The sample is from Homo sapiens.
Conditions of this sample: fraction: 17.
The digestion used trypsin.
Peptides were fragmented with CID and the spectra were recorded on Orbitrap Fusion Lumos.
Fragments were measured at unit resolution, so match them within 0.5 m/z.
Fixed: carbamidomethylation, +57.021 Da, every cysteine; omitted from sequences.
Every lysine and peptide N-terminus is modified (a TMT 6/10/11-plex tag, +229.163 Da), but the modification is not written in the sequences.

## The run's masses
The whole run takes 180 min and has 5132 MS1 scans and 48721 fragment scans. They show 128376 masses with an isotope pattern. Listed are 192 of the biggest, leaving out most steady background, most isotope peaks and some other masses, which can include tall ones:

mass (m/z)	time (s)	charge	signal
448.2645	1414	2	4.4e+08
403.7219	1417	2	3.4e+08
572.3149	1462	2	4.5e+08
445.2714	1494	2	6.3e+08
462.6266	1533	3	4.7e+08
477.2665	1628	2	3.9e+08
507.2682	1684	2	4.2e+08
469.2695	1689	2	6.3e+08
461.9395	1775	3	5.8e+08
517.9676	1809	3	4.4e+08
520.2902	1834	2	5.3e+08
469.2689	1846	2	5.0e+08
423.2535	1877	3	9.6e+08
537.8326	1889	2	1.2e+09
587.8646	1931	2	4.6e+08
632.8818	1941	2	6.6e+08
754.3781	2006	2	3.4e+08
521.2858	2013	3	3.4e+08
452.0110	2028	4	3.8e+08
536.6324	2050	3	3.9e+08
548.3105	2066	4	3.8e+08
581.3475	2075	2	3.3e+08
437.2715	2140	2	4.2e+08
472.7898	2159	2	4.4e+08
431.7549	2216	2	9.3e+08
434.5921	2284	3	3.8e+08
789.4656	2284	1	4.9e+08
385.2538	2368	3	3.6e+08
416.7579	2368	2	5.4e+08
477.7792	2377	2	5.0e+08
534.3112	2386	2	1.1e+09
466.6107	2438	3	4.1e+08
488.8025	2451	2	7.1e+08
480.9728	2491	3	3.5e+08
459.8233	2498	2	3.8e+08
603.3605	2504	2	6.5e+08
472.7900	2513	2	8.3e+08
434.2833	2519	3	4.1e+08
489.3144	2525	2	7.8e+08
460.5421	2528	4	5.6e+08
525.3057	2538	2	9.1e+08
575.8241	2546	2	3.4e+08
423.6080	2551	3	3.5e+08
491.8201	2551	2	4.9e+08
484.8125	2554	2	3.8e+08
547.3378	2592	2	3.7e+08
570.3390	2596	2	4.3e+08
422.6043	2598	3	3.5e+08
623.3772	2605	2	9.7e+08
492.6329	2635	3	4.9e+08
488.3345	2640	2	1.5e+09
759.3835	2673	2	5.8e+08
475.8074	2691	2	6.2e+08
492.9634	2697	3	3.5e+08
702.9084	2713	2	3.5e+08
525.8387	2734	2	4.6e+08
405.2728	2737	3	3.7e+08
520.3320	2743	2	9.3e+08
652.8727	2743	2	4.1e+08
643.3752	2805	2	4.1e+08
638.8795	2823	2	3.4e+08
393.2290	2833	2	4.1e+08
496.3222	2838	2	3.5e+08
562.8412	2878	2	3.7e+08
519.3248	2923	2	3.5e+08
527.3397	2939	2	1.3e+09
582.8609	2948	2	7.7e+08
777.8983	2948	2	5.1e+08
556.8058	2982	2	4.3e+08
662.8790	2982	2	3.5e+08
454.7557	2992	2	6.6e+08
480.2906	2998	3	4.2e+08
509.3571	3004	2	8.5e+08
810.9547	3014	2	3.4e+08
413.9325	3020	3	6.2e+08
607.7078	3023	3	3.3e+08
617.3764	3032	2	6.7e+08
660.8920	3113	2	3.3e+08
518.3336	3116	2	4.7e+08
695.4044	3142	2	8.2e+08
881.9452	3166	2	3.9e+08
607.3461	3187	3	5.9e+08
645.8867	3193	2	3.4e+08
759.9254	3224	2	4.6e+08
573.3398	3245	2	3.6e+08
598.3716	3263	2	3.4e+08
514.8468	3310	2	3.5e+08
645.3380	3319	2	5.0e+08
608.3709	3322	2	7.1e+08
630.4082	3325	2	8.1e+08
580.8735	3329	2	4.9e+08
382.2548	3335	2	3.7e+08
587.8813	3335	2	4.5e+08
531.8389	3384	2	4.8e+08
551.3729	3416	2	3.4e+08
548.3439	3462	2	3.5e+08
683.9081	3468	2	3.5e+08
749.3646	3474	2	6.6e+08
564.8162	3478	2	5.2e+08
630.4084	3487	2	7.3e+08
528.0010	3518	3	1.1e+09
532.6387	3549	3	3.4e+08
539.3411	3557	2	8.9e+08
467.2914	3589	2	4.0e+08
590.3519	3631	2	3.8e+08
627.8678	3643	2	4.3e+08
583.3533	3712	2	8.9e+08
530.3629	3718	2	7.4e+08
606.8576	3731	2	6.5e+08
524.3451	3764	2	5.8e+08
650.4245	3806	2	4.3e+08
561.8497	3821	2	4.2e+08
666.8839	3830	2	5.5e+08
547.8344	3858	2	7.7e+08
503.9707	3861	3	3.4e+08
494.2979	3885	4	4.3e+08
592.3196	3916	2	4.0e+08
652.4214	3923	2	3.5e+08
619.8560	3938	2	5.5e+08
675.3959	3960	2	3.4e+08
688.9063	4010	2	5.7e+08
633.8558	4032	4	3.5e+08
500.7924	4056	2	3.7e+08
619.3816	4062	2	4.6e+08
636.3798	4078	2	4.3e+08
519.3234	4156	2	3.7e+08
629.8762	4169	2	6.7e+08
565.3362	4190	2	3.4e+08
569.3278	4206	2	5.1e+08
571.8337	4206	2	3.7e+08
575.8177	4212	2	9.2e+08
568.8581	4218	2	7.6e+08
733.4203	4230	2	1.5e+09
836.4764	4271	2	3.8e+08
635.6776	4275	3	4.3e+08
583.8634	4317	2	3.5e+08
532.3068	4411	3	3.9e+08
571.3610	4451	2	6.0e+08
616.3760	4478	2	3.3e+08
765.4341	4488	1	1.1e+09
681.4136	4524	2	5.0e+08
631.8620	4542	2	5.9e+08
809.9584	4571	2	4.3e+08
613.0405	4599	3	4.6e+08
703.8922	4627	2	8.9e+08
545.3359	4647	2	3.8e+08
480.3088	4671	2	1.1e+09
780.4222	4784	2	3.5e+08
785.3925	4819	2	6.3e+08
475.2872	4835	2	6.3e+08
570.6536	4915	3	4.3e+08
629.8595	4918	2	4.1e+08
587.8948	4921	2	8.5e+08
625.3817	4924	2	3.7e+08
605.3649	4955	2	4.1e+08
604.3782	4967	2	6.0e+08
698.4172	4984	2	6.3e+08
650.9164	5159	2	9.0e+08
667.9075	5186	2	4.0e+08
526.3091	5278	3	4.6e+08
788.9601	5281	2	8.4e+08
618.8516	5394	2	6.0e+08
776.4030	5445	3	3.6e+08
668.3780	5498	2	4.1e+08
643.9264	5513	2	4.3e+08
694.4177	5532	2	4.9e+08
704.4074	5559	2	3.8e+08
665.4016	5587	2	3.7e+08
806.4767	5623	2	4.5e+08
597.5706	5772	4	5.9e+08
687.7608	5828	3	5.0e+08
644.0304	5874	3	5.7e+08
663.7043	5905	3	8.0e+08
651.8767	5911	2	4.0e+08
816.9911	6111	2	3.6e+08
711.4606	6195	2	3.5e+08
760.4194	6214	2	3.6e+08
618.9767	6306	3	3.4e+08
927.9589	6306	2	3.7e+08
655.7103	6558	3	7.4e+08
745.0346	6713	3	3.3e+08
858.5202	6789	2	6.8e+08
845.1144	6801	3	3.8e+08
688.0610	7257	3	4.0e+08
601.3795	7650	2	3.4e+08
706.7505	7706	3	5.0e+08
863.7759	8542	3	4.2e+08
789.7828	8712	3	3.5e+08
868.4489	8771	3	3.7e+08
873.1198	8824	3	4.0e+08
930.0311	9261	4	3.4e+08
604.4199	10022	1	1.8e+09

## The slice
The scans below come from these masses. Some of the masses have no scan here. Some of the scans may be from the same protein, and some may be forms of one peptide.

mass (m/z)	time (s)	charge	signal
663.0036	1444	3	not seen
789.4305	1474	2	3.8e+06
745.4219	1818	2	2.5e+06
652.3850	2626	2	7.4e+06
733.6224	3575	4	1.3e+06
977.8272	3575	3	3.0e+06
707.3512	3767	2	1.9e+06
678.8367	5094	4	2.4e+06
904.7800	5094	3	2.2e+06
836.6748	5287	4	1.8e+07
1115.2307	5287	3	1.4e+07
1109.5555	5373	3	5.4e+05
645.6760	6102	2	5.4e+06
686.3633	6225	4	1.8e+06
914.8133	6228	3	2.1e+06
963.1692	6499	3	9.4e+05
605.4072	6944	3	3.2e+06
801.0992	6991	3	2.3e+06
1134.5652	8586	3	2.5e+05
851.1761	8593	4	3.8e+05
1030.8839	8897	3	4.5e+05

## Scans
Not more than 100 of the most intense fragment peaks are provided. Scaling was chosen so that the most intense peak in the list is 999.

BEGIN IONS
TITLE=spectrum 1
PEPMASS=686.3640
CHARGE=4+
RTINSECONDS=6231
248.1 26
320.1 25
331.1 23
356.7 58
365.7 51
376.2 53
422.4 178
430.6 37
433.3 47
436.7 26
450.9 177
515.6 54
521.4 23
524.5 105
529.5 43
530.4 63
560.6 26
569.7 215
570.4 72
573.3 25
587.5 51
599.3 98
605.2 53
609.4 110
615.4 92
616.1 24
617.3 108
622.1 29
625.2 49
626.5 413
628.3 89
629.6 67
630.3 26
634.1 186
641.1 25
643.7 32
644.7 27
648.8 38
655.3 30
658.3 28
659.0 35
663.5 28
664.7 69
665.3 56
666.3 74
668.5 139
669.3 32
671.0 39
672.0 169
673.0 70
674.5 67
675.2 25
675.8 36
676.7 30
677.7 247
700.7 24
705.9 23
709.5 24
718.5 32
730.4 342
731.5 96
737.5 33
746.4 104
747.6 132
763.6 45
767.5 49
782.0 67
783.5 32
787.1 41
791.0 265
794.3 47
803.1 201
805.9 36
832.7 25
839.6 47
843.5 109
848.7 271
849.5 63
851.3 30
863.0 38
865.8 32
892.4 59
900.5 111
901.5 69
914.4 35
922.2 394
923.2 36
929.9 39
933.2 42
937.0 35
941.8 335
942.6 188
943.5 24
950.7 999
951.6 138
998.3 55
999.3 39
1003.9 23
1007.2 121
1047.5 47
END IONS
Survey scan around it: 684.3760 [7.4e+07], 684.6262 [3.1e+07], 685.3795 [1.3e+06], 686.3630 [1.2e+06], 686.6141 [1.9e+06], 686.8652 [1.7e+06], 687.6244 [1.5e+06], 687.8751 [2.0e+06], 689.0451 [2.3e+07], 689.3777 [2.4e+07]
Peak annotations: y(2) = 331.1, y(10)++ = 569.7, y(11)++ = 626.5, y(13)++ = 747.6, y(14)++ = 791.0, y(15)++ = 848.7, y(16)++ = 922.2, y(17)++ = 950.7, y(17)+++ = 634.1, y(18)++ = 1007.2, y(18)+++ = 672.0, b(3) = 530.4, b(4) = 617.3, b(5) = 730.4, b(6) = 843.5, b(6)++ = 422.4, b(7) = 900.5, b(7)++ = 450.9, b(8) = 1047.5, b(8)++ = 524.5, b(12)++ = 746.4, b(13)++ = 803.1, b(4)-H2O = 599.3, b(5) 13C = 731.5, b(7) 13C = 901.5
Best match: NVSSILGFDSNQLPANAPIEDRR [confident, 99%]
From: [Pyruvate dehydrogenase [acetyl-transferring]]-phosphatase 1, mitochondrial (PDP1, Q9P0J1)

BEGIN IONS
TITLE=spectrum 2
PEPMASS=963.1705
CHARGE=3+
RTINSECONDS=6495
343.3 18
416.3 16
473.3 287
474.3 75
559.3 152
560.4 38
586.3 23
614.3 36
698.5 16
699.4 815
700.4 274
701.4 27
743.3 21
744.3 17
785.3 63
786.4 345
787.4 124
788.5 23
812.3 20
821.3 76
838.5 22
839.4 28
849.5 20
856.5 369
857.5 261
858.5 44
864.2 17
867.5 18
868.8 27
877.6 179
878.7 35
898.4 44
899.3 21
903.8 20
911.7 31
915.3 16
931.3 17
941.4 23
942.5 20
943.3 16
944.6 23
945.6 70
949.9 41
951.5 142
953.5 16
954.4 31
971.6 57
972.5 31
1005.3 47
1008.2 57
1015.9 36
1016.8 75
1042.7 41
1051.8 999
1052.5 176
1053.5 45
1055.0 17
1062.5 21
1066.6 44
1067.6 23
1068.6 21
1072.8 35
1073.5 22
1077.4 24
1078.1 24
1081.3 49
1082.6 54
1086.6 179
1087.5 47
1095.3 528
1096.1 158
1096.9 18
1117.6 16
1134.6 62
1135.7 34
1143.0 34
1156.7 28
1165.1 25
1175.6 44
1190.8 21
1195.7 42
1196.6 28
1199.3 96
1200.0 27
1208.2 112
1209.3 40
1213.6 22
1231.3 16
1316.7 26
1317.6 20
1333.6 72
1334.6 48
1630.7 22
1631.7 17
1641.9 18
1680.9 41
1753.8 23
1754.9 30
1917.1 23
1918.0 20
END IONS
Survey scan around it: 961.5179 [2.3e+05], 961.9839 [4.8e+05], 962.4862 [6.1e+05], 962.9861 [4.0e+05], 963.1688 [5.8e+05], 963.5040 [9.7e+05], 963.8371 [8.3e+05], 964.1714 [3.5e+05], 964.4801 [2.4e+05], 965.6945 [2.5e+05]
Peak annotations: y(2) = 473.3, y(4) = 699.4, y(5) = 786.4, y(6) = 857.5, y(7) = 971.6, y(8) = 1134.6, y(14)++ = 911.7, y(16)++ = 1016.8, y(19)++ = 1165.1, b(1) = 343.3, b(3) = 559.3, b(5) = 743.3, b(6) = 856.5, b(8) = 1066.6, b(9) = 1195.7, b(14) = 1753.8, b(14)++ = 877.6, b(15) = 1917.1, b(17)++ = 1051.8, b(18)++ = 1095.3, b(20)++ = 1208.2, b(20)-H2O++ = 1199.3, y(2) 13C = 474.3, b(3) 13C = 560.4, y(4) 13C = 700.4, y(5) 13C = 787.4, y(6) 13C = 858.5, y(7) 13C = 972.5, b(8) 13C = 1067.6, y(8) 13C = 1135.7, b(9) 13C = 1196.6, b(14) 13C = 1754.9
Best match: LSEPSLPIEDSQDLYNASPEPK [confident, 99%]
From: Claspin (CLSPN, Q9HAW4)

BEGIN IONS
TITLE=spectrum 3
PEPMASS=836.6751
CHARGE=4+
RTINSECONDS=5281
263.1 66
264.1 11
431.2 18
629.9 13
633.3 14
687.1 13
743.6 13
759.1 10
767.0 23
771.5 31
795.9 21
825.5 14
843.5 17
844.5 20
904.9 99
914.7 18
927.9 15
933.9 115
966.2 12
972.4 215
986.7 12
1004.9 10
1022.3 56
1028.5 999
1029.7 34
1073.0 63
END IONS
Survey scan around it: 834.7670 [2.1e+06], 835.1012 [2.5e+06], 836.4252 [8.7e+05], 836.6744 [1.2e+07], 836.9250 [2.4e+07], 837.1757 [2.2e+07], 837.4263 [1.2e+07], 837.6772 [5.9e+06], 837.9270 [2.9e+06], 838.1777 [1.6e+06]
Peak annotations: y(2) = 263.1, b(20)++ = 1073.0, b(23)+++ = 904.9, b(17)-H2O++ or b(24)+++ = 933.9
Best match: VVGDRENGSDNLPSSAGSGDKPLSDPAPF [fairly confident, 90%]
From: Tumor protein D54 (TPD52L2, O43399)

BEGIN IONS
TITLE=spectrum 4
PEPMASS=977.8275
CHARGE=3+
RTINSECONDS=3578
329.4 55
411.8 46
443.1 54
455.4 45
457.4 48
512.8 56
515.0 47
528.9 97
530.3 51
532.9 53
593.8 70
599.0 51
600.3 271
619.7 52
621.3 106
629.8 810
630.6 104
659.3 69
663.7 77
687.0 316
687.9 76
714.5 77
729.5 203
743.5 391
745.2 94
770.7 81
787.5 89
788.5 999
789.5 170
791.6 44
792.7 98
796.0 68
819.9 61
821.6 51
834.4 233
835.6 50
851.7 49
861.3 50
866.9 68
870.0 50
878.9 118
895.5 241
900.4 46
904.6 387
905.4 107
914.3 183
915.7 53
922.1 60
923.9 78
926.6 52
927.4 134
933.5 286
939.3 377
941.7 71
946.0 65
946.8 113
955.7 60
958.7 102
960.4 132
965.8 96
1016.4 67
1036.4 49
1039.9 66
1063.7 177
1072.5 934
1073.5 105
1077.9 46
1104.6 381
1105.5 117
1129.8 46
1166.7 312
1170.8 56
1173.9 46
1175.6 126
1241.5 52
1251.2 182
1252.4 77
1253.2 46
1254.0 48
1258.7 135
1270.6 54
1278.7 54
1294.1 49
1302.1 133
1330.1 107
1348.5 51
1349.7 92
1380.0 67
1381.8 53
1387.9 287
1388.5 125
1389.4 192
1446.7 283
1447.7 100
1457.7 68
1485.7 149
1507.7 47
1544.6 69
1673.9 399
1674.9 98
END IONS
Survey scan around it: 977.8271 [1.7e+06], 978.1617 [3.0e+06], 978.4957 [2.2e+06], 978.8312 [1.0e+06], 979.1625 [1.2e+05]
Peak annotations: y(5) = 788.5, y(9) = 1104.6, y(10) = 1175.6, y(12) = 1349.7, y(13) = 1446.7, y(15) = 1673.9, y(21)++ = 1166.7, y(24)++ = 1302.1, b(1) = 329.4, b(4) = 600.3, b(8)++ = 528.9, b(10) = 1258.7, b(10)++ = 629.8, b(11)++ = 687.0, b(12) = 1485.7, b(12)++ = 743.5, b(15)++ = 878.9, b(20)++ = 1072.5, b(21)++ = 1251.2, b(21)+++ = 834.4, b(23)+++ = 904.6, b(24)+++ = 933.5, b(15)-H2O++ = 870.0, b(20)-H2O++ = 1063.7, a(3) = 457.4, y(5) 13C = 789.5, y(9) 13C = 1105.5, y(13) 13C = 1447.7, y(15) 13C = 1674.9
Best match: VVGDRENGSDNLPSSAGSGDKPLSD [confident, 99%]
From: Tumor protein D54 (TPD52L2, O43399)

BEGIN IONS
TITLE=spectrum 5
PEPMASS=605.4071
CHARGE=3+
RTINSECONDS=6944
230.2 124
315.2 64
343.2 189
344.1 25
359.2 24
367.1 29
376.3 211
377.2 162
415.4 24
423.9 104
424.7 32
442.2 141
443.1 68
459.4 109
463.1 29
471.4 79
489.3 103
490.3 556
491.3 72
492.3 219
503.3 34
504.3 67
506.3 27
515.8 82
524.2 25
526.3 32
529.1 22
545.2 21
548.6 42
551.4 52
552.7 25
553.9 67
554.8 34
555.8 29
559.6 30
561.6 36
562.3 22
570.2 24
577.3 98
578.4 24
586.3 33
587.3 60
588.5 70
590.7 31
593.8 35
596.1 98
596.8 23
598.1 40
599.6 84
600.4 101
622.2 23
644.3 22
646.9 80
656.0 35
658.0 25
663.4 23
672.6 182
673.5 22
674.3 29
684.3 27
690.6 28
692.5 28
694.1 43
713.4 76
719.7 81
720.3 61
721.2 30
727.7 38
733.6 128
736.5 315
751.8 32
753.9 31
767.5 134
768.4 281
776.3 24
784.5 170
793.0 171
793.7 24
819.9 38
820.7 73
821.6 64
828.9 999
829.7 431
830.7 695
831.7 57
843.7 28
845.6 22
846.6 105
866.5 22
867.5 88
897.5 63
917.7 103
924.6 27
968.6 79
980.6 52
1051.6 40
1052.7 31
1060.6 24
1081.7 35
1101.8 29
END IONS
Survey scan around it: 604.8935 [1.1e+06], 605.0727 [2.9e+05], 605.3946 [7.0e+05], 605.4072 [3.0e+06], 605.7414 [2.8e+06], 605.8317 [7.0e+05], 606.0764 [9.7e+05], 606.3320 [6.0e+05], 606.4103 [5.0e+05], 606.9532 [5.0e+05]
Peak annotations: y(1) = 376.3, y(2) = 733.6, y(3) = 846.6, y(3)++ = 423.9, y(4) = 917.7, y(4)++ = 459.4, y(5)++ = 515.8, y(6) = 1101.8, y(6)++ = 551.4, y(8)++ = 672.6, y(9)++ = 736.5, b(1) = 343.2, b(2) = 471.4, b(3) = 600.4, b(4) = 713.4, b(5) = 784.5, b(6) = 897.5, b(7) = 968.6, b(8) = 1081.7, b(5)-NH3 = 767.5, a(1) = 315.2
Best match: LQELALALKK [confident, 99%]
From: Transmembrane protein 120A (TMEM120A, Q9BXJ8)

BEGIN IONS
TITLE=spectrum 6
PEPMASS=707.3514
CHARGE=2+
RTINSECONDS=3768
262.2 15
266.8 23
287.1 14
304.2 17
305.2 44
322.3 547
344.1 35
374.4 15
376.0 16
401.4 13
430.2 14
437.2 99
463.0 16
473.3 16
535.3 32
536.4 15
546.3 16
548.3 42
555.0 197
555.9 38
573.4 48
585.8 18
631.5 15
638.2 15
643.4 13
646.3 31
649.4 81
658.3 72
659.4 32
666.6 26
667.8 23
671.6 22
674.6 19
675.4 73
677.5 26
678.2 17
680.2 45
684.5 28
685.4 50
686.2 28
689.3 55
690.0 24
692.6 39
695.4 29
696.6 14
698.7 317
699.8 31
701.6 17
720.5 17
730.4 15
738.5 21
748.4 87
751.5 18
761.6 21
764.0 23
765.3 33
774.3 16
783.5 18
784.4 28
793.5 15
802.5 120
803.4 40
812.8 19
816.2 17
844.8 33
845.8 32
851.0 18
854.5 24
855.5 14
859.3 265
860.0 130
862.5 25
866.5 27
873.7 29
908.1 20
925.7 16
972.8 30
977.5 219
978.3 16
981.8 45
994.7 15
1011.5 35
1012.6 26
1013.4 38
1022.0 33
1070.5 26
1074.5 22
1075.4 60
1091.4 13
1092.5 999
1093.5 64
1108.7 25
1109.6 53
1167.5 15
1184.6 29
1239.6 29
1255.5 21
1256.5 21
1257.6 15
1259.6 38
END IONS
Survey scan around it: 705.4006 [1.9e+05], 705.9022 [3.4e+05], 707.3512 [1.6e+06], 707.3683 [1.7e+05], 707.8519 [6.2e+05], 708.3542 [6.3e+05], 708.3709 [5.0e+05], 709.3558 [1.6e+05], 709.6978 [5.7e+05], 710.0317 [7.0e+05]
Peak annotations: y(2) = 322.3, y(3) = 437.2, y(6) = 765.3, y(7) = 866.5, y(8) = 1013.4, y(9) = 1070.5, b(3) = 548.3, b(4) = 649.4, b(5) = 748.4, b(6) = 862.5, b(7) = 977.5, b(8) = 1092.5, b(9) = 1239.6, y(2)-NH3 = 305.2, y(4)-NH3 = 535.3, b(8)-H2O = 1074.5, b(8)-NH3 = 1075.4, precursor-H2O++ = 698.7, y(4)-NH3 13C = 536.4, b(7) 13C = 978.3, b(8) 13C = 1093.5
Best match: NGFTVNDDFR [confident, 99%]
From: UBX domain-containing protein 2A (UBXN2A, P68543)

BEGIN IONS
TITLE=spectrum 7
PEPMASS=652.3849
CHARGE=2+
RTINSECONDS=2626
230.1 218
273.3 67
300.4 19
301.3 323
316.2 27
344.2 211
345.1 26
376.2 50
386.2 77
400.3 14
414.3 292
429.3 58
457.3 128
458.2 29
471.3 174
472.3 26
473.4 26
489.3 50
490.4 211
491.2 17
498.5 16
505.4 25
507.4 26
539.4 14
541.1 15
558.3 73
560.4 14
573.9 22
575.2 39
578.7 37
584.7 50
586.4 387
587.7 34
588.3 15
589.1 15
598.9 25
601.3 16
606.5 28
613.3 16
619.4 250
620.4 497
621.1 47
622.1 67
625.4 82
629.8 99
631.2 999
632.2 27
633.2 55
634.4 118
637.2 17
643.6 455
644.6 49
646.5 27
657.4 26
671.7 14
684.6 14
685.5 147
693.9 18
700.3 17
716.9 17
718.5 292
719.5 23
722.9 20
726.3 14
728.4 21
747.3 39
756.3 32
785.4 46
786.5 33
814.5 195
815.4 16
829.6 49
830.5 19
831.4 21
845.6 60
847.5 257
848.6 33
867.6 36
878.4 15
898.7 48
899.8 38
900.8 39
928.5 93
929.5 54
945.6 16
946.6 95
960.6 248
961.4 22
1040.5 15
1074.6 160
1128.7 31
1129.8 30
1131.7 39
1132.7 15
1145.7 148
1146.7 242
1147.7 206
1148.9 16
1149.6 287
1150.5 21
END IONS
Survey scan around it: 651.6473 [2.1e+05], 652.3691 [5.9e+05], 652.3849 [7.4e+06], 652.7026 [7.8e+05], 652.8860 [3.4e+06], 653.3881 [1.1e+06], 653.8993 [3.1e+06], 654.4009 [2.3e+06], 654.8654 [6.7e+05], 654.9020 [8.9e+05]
Peak annotations: y(1) = 376.2, y(2) = 490.4, y(3) = 619.4, y(4) = 718.5, y(5) = 847.5, y(6) = 960.6, b(1) = 344.2, b(2) = 457.3, b(3) = 586.4, b(4) = 685.5, b(5) = 814.5, b(6) = 928.5, y(2)-NH3 = 473.4, a(1) = 316.2, a(2) = 429.3, a(3) = 558.3, precursor-H2O++ = 643.6, b(2) 13C = 458.2, y(4) 13C = 719.5, b(5) 13C = 815.4, y(5) 13C = 848.6, b(6) 13C = 929.5, y(6) 13C = 961.4
Best match: NIEVENK [confident, 99%]
From: UBX domain-containing protein 2A (UBXN2A, P68543)

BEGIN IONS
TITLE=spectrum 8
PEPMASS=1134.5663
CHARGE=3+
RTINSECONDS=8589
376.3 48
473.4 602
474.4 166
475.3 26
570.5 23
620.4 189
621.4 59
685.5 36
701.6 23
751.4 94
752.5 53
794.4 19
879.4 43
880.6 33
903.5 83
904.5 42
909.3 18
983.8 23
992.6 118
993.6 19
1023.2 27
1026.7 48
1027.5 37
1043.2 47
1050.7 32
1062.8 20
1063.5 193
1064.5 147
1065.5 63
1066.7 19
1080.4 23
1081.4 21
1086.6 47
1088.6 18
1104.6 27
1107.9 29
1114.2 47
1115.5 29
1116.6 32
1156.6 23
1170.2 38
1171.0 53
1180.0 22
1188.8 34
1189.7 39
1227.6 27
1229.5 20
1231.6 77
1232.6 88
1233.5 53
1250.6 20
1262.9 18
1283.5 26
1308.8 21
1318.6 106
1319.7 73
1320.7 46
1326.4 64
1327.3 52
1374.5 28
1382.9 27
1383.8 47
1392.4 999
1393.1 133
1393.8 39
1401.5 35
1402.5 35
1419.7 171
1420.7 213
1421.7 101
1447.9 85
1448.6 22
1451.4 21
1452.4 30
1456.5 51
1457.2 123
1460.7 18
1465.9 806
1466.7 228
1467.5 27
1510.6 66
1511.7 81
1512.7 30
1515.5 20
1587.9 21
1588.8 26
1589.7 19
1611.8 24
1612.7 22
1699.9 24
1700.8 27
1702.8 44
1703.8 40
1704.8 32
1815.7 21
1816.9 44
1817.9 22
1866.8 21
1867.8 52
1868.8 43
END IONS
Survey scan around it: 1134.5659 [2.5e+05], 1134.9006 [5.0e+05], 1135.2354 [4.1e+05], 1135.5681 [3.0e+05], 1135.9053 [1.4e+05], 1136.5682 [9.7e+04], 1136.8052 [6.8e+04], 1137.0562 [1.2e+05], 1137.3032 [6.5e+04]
Peak annotations: y(1) = 376.3, y(2) = 473.4, y(3) = 620.4, y(4) = 751.4, y(5) = 879.4, y(6) = 1026.7, y(12) = 1699.9, y(19)++ = 1170.2, b(4) = 570.5, b(5) = 685.5, b(7) = 903.5, b(8) = 1063.5, b(10) = 1231.6, b(11) = 1318.6, b(12) = 1419.7, b(15) = 1702.8, y(2) 13C = 474.4, y(3) 13C = 621.4, y(4) 13C = 752.5, b(7) 13C = 904.5, y(6) 13C = 1027.5, b(8) 13C = 1064.5, b(11) 13C = 1319.7, y(12) 13C = 1700.8, b(15) 13C = 1703.8
Best match: GGLLDSMCPASTPSVLSSEQEFQMFPK [confident, 99%]
From: Protein C-ets-2 (ETS2, P15036)

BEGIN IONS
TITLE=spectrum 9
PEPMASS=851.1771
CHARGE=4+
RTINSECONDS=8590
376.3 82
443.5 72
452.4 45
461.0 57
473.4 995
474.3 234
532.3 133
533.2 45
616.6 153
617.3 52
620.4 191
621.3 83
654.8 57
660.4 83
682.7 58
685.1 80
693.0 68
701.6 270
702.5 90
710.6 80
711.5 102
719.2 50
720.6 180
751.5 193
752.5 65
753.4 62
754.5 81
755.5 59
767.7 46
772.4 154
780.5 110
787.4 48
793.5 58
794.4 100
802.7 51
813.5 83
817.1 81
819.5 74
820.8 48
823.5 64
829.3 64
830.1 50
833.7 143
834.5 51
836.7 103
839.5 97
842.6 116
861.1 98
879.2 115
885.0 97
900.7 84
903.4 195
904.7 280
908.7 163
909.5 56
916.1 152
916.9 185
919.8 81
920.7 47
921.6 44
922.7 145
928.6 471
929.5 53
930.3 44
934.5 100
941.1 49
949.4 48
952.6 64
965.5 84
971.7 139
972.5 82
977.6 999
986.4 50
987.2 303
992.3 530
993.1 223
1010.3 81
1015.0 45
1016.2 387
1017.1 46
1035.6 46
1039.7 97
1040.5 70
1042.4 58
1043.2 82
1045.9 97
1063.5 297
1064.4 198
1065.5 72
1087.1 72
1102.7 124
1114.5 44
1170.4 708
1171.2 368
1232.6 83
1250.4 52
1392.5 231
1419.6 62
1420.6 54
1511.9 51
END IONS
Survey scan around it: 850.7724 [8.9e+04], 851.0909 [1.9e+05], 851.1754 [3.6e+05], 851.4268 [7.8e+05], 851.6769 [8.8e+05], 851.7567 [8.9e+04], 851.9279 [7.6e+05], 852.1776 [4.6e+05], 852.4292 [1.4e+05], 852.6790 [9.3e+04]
Same neutral mass as scan 8, in a different charge state and at about the same time. Shared peaks include that scan's b(7), b(8), b(12), y(2), y(3), y(4) and y(19)++.
Peak annotations: y(2) = 473.4, y(3) = 620.4, y(4) = 751.5, y(15)++ = 992.3, y(19)++ = 1170.4, b(6) = 772.4, b(7) = 903.4, b(8) = 1063.5, b(12) = 1419.6, b(16)++ = 908.7, y(14)-H2O++ = 934.5, b(6)-H2O = 754.5, y(1) or y(4)++ = 376.3, y(2) 13C = 474.3, y(3) 13C = 621.3, y(4) 13C = 752.5, b(8) 13C = 1064.4, b(12) 13C = 1420.6
Best match: GGLLDSMCPASTPSVLSSEQEFQMFPK [fairly confident, 90%]
From: Protein C-ets-2 (ETS2, P15036)

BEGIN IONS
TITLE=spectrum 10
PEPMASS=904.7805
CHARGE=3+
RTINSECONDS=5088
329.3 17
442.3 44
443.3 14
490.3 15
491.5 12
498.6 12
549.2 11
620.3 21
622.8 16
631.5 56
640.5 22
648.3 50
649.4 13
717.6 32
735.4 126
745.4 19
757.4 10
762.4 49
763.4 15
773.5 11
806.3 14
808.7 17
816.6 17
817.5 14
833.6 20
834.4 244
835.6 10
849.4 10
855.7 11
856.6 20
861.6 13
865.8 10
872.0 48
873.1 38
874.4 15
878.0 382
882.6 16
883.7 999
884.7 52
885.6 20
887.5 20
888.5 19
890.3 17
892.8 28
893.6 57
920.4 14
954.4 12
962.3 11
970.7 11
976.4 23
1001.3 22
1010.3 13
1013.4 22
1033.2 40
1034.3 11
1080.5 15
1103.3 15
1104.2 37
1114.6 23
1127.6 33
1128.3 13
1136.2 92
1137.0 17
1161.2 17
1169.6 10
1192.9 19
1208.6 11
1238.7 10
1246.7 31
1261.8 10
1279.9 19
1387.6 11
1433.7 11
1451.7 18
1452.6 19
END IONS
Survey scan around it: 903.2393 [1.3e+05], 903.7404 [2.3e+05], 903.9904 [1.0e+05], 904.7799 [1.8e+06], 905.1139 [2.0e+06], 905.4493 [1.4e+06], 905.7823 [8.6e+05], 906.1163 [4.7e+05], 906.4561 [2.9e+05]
Peak annotations: y(5) = 648.3, y(6) = 762.4, y(8) = 1013.4, y(9) = 1114.6, y(19)++ = 1136.2, b(2) = 442.3, b(16)++ = 1033.2, b(2) 13C = 443.3, y(5) 13C = 649.4, y(6) 13C = 763.4
Best match: VIPSFM(ox)CQAGDFTNHNGTGGK [confident, 99%]
From: Peptidyl-prolyl cis-trans isomerase F, mitochondrial (PPIF, P30405)

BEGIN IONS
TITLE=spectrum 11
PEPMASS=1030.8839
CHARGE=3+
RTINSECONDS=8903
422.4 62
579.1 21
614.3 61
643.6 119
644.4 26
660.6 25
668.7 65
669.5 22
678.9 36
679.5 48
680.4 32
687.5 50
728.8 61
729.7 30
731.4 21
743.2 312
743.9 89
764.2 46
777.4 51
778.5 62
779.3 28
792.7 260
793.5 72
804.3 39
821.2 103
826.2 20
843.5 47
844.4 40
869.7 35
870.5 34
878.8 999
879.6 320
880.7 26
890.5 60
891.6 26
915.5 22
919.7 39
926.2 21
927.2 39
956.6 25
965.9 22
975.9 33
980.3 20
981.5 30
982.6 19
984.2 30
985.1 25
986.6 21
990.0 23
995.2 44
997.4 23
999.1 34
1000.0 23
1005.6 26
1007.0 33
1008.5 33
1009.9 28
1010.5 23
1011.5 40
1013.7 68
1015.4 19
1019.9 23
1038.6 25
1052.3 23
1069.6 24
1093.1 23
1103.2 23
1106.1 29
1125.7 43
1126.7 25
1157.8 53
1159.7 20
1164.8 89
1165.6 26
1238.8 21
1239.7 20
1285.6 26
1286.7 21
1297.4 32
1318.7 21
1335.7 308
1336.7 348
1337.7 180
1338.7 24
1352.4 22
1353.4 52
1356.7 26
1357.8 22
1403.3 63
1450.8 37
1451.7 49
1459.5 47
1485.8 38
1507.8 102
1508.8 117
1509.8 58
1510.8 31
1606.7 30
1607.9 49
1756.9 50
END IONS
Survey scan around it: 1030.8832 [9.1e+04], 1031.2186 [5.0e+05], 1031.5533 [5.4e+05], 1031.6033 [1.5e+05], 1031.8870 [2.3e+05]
Peak annotations: y(6) = 777.4, y(7) = 890.5, y(11) = 1335.7, y(12) = 1450.8, y(13) = 1507.8, b(3) = 614.3, b(5) = 843.5, b(6) = 956.6, b(9) = 1285.6, b(9)++ = 643.6, b(10) = 1356.7, b(11)++ = 743.2, b(12)++ = 792.7, b(13)++ = 821.2, b(14)++ = 878.8, y(11)-NH3 = 1318.7, y(7) 13C = 891.6, b(9) 13C = 1286.7, b(10) 13C = 1357.8, y(13) 13C = 1508.8
Best match: RLDNDISLEAQVGDPNSFLNYLVLR [confident, 99%]
From: [Pyruvate dehydrogenase [acetyl-transferring]]-phosphatase 1, mitochondrial (PDP1, Q9P0J1)

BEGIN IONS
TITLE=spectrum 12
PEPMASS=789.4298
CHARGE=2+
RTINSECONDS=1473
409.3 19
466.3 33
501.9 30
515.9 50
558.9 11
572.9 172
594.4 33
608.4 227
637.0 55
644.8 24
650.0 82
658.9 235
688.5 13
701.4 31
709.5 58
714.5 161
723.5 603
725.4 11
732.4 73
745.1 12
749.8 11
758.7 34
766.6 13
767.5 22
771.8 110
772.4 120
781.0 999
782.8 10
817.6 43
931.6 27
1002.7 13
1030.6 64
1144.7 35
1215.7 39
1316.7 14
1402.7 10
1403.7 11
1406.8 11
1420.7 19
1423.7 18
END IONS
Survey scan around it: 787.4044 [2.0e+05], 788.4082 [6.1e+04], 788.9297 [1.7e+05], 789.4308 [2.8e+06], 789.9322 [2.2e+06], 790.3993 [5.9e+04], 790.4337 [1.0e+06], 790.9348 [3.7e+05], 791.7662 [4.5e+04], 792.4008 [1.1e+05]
Peak annotations: b(2) = 688.5, b(3) = 817.6, b(4) = 931.6, b(5) = 1030.6, b(5)++ = 515.9, b(6) = 1144.7, b(6)++ = 572.9, b(7) = 1215.7, b(7)++ = 608.4, b(8) = 1316.7, b(8)++ = 658.9, b(9)++ = 723.5, b(8)-H2O++ = 650.0, b(9)-H2O++ = 714.5
Best match: TKENVNATEN [confident, 99%]
From: Importin-5 (IPO5, O00410)

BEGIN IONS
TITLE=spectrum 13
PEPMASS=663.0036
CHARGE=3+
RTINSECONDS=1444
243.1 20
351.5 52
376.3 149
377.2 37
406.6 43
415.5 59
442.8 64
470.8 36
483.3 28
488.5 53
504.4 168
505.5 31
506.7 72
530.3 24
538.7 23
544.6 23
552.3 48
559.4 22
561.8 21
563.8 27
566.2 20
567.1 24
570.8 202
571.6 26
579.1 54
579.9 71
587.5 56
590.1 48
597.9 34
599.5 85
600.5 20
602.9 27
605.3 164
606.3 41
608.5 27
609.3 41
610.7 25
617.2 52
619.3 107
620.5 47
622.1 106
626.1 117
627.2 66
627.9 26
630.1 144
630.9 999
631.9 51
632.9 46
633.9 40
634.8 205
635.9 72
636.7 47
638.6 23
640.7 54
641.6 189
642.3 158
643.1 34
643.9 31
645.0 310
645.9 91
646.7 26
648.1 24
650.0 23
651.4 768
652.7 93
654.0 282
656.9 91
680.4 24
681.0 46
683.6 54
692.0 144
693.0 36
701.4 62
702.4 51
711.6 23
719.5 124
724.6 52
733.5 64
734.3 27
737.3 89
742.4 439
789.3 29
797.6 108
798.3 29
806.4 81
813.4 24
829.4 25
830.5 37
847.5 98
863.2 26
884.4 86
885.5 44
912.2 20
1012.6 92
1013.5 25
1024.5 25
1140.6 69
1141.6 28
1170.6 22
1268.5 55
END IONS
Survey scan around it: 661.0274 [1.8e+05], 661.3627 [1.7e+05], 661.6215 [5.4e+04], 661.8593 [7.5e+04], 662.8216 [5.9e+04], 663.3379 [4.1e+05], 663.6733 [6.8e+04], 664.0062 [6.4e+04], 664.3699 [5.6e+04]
Peak annotations: y(1) = 376.3, y(2) = 504.4, y(3) = 605.3, y(4) = 719.5, y(5) = 847.5, b(3) = 609.3, b(4) = 737.3, b(5) = 884.4, b(6) = 1012.6, b(7) = 1140.6, b(7)++ = 570.8, b(8) = 1268.5, b(8)++ = 634.8, b(9)++ = 692.0, b(10)++ = 742.4, y(4)-H2O = 701.4, y(5)-NH3 = 830.5, b(11)-H2O++ = 797.6, y(8)++ or b(8)-H2O++ = 626.1, y(1) 13C = 377.2, y(2) 13C = 505.5, y(3) 13C = 606.3, b(5) 13C = 885.5, b(6) 13C = 1013.5, b(7) 13C = 1141.6
Best match: EYSQM(ox)QQQNTQK [confident, 99%]
From: PHD finger protein 10 (PHF10, Q8WUB8)

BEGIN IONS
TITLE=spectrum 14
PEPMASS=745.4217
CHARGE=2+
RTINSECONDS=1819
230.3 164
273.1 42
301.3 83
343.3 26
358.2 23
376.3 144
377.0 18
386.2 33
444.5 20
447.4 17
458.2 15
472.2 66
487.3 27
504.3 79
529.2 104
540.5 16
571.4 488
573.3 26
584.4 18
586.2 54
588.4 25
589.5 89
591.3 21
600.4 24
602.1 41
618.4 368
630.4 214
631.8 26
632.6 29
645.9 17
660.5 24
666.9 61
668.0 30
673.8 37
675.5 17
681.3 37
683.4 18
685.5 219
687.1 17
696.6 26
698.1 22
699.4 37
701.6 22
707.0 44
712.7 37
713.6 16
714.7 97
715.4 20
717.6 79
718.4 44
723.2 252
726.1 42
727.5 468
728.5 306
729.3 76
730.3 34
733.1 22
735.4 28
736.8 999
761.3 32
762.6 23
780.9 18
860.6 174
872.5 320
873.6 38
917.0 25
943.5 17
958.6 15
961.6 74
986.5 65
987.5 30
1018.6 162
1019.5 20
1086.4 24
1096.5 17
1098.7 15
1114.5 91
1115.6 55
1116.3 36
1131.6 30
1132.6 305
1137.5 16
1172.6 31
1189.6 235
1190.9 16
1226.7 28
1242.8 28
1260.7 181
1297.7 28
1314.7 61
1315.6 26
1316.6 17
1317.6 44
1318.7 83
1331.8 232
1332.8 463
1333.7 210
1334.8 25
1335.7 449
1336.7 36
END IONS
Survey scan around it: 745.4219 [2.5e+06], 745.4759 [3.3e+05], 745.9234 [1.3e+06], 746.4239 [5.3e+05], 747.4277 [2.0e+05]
Peak annotations: y(1) = 376.3, y(2) = 504.3, y(3) = 618.4, y(5) = 860.6, y(6) = 961.6, y(7) = 1018.6, y(8) = 1132.6, y(9) = 1189.6, b(1) = 301.3, b(2) = 358.2, b(3) = 472.2, b(4) = 529.2, b(5) = 630.4, b(7) = 872.5, b(8) = 986.5, b(9) = 1114.5, y(2)-NH3 = 487.3, y(3)-H2O = 600.4, y(6)-H2O = 943.5, y(9)-NH3 = 1172.6, a(1) = 273.1, a(6) = 715.4, precursor-H2O++ = 736.8, b(7) 13C = 873.6, b(8) 13C = 987.5, y(7) 13C = 1019.5
Best match: AGNGTLENQK [confident, 99%]
From: Nuclear factor of activated T-cells 5 (NFAT5, O94916)

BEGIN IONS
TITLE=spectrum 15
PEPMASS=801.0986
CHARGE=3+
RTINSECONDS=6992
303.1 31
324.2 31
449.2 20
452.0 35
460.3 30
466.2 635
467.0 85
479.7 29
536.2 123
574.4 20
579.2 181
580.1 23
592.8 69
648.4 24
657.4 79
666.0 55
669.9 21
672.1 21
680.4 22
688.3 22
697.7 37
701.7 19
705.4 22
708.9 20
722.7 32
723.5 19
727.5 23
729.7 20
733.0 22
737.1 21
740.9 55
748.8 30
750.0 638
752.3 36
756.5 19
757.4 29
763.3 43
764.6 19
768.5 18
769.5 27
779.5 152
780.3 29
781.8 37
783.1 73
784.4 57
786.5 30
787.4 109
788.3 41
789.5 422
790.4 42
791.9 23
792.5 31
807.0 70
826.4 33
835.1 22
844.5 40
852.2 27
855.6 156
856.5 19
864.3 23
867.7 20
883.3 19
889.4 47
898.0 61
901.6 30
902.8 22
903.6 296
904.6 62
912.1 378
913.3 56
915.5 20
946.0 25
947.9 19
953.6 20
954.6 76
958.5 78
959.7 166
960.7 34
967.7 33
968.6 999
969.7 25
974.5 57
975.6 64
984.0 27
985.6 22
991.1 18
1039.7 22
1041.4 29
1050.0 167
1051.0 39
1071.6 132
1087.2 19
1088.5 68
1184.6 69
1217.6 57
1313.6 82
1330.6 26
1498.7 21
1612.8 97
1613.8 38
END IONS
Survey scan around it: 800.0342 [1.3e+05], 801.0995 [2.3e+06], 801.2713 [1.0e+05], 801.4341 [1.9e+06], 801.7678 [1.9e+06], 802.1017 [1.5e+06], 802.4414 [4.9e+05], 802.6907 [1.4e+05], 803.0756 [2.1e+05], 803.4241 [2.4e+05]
Peak annotations: y(2) = 303.1, y(3) = 466.2, y(4) = 579.2, y(6) = 789.5, y(7) = 903.6, y(8) = 974.5, y(9) = 1088.5, y(10) = 1217.6, y(11) = 1330.6, y(11)++ = 666.0, y(14)++ = 779.5, b(2) = 460.3, b(4) = 574.4, b(6) = 688.3, b(7) = 787.4, b(8) = 844.5, b(9) = 901.6, b(10) = 958.5, b(11) = 1071.6, b(11)++ = 536.2, b(12) = 1184.6, b(13) = 1313.6, b(15) = 1498.7, b(15)++ = 750.0, b(16) = 1612.8, b(16)++ = 807.0, b(17)++ = 855.6, b(18)++ = 912.1, b(19)++ = 968.6, b(20)++ = 1050.0, b(7)-H2O = 769.5, b(8)-H2O = 826.4, b(19)-H2O++ = 959.7, y(3) 13C = 467.0, y(4) 13C = 580.1, b(7) 13C = 788.3, y(6) 13C = 790.4, b(9) 13C = 902.8, y(7) 13C = 904.6, b(16) 13C = 1613.8
Best match: MVGGGGVGGGLLENANPLIYQR [confident, 99%]
From: Cytosolic iron-sulfur assembly component 2B (CIAO2B, Q9Y3D0)

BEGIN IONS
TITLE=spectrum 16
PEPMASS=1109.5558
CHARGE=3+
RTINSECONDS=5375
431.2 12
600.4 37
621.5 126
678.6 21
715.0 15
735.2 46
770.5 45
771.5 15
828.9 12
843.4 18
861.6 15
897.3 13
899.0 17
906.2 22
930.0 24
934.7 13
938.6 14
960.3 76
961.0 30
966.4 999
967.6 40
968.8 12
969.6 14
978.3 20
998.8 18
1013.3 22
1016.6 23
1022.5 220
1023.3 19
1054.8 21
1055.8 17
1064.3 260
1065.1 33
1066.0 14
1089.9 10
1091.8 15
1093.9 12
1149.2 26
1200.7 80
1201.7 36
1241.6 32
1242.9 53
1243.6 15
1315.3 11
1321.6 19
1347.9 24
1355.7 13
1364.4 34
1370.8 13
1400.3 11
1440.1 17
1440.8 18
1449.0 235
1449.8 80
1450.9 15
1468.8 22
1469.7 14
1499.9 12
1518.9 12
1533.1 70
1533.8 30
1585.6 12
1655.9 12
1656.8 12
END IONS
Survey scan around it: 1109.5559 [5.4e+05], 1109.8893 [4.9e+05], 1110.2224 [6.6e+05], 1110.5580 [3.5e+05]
Relative to scan 4, the neutral mass is about 395.18 Da heavier. Shared peaks include scan 4's b(4). Shifted by that mass, divided by the ion's charge: that scan's b(21)++ to 1449.0 (b(25)++ here), b(21)+++ to 966.4 (b(25)+++ here), y(21)++ to 1364.4 (y(25)++ here).
Peak annotations: y(9) = 1200.7, y(17)++ = 930.0, y(25)++ = 1364.4, b(4) = 600.4, b(10) = 1241.6, b(10)++ = 621.5, b(11)++ = 678.6, b(12) = 1468.8, b(12)++ = 735.2, b(16)++ = 906.2, b(20)++ = 1064.3, b(21)++ = 1242.9, b(23)++ = 1347.9, b(25)++ = 1449.0, b(25)+++ = 966.4, b(27)++ = 1533.1, b(8)-NH3 or b(27)+++ = 1022.5, y(9) 13C = 1201.7, b(12) 13C = 1469.7
Best match: VVGDREN(-nh3)GSDNLPSSAGSGDKPLSDPAPF [tentative, 60%] / VVGDRENGSDN(-nh3)LPSSAGSGDKPLSDPAPF [doubtful, 5%]
Too few site-determining ions to place the modification firmly.
From: Tumor protein D54 (TPD52L2, O43399), if the peptide is right

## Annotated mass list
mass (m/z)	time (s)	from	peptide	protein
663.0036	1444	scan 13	EYSQM(ox)QQQNTQK	PHF10
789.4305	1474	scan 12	TKENVNATEN	IPO5
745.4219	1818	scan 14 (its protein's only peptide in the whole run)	AGNGTLENQK	NFAT5 (rests on one peptide)
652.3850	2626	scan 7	NIEVENK	UBXN2A
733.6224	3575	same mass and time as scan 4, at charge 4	VVGDRENGSDNLPSSAGSGDKPLSD	TPD52L2
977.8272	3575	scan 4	VVGDRENGSDNLPSSAGSGDKPLSD	TPD52L2
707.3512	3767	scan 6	NGFTVNDDFR	UBXN2A
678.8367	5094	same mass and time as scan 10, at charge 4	VIPSFM(ox)CQAGDFTNHNGTGGK	PPIF
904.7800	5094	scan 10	VIPSFM(ox)CQAGDFTNHNGTGGK	PPIF
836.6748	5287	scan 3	VVGDRENGSDNLPSSAGSGDKPLSDPAPF	TPD52L2
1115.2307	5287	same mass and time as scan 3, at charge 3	VVGDRENGSDNLPSSAGSGDKPLSDPAPF	TPD52L2
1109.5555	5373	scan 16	VVGDREN(-nh3)GSDNLPSSAGSGDKPLSDPAPF (uncertain)	TPD52L2, if the peptide is right
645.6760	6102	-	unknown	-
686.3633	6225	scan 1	NVSSILGFDSNQLPANAPIEDRR	PDP1
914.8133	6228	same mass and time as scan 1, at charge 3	NVSSILGFDSNQLPANAPIEDRR	PDP1
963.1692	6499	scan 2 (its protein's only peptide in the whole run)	LSEPSLPIEDSQDLYNASPEPK	CLSPN (rests on one peptide)
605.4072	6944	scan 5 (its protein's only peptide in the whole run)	LQELALALKK	TMEM120A (rests on one peptide)
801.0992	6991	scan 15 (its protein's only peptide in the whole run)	MVGGGGVGGGLLENANPLIYQR	CIAO2B (rests on one peptide)
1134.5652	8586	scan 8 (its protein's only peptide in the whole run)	GGLLDSMCPASTPSVLSSEQEFQMFPK	ETS2 (rests on one peptide)
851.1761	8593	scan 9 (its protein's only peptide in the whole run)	GGLLDSMCPASTPSVLSSEQEFQMFPK	ETS2 (rests on one peptide)
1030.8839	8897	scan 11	RLDNDISLEAQVGDPNSFLNYLVLR	PDP1

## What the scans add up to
- Scans 1 and 11: 2 peptides of [Pyruvate dehydrogenase [acetyl-transferring]]-phosphatase 1, mitochondrial (PDP1, Q9P0J1). These scans cover residues 105-127 and 242-266 of its 537 residues.
- Scans 3 and 4: 2 peptides of Tumor protein D54 (TPD52L2, O43399). These scans cover residues 178-206 of its 206 residues. Scan 16 may belong here too.
- Scans 6 and 7: 2 peptides of UBX domain-containing protein 2A (UBXN2A, P68543). These scans cover residues 70-79 and 153-159 of its 259 residues.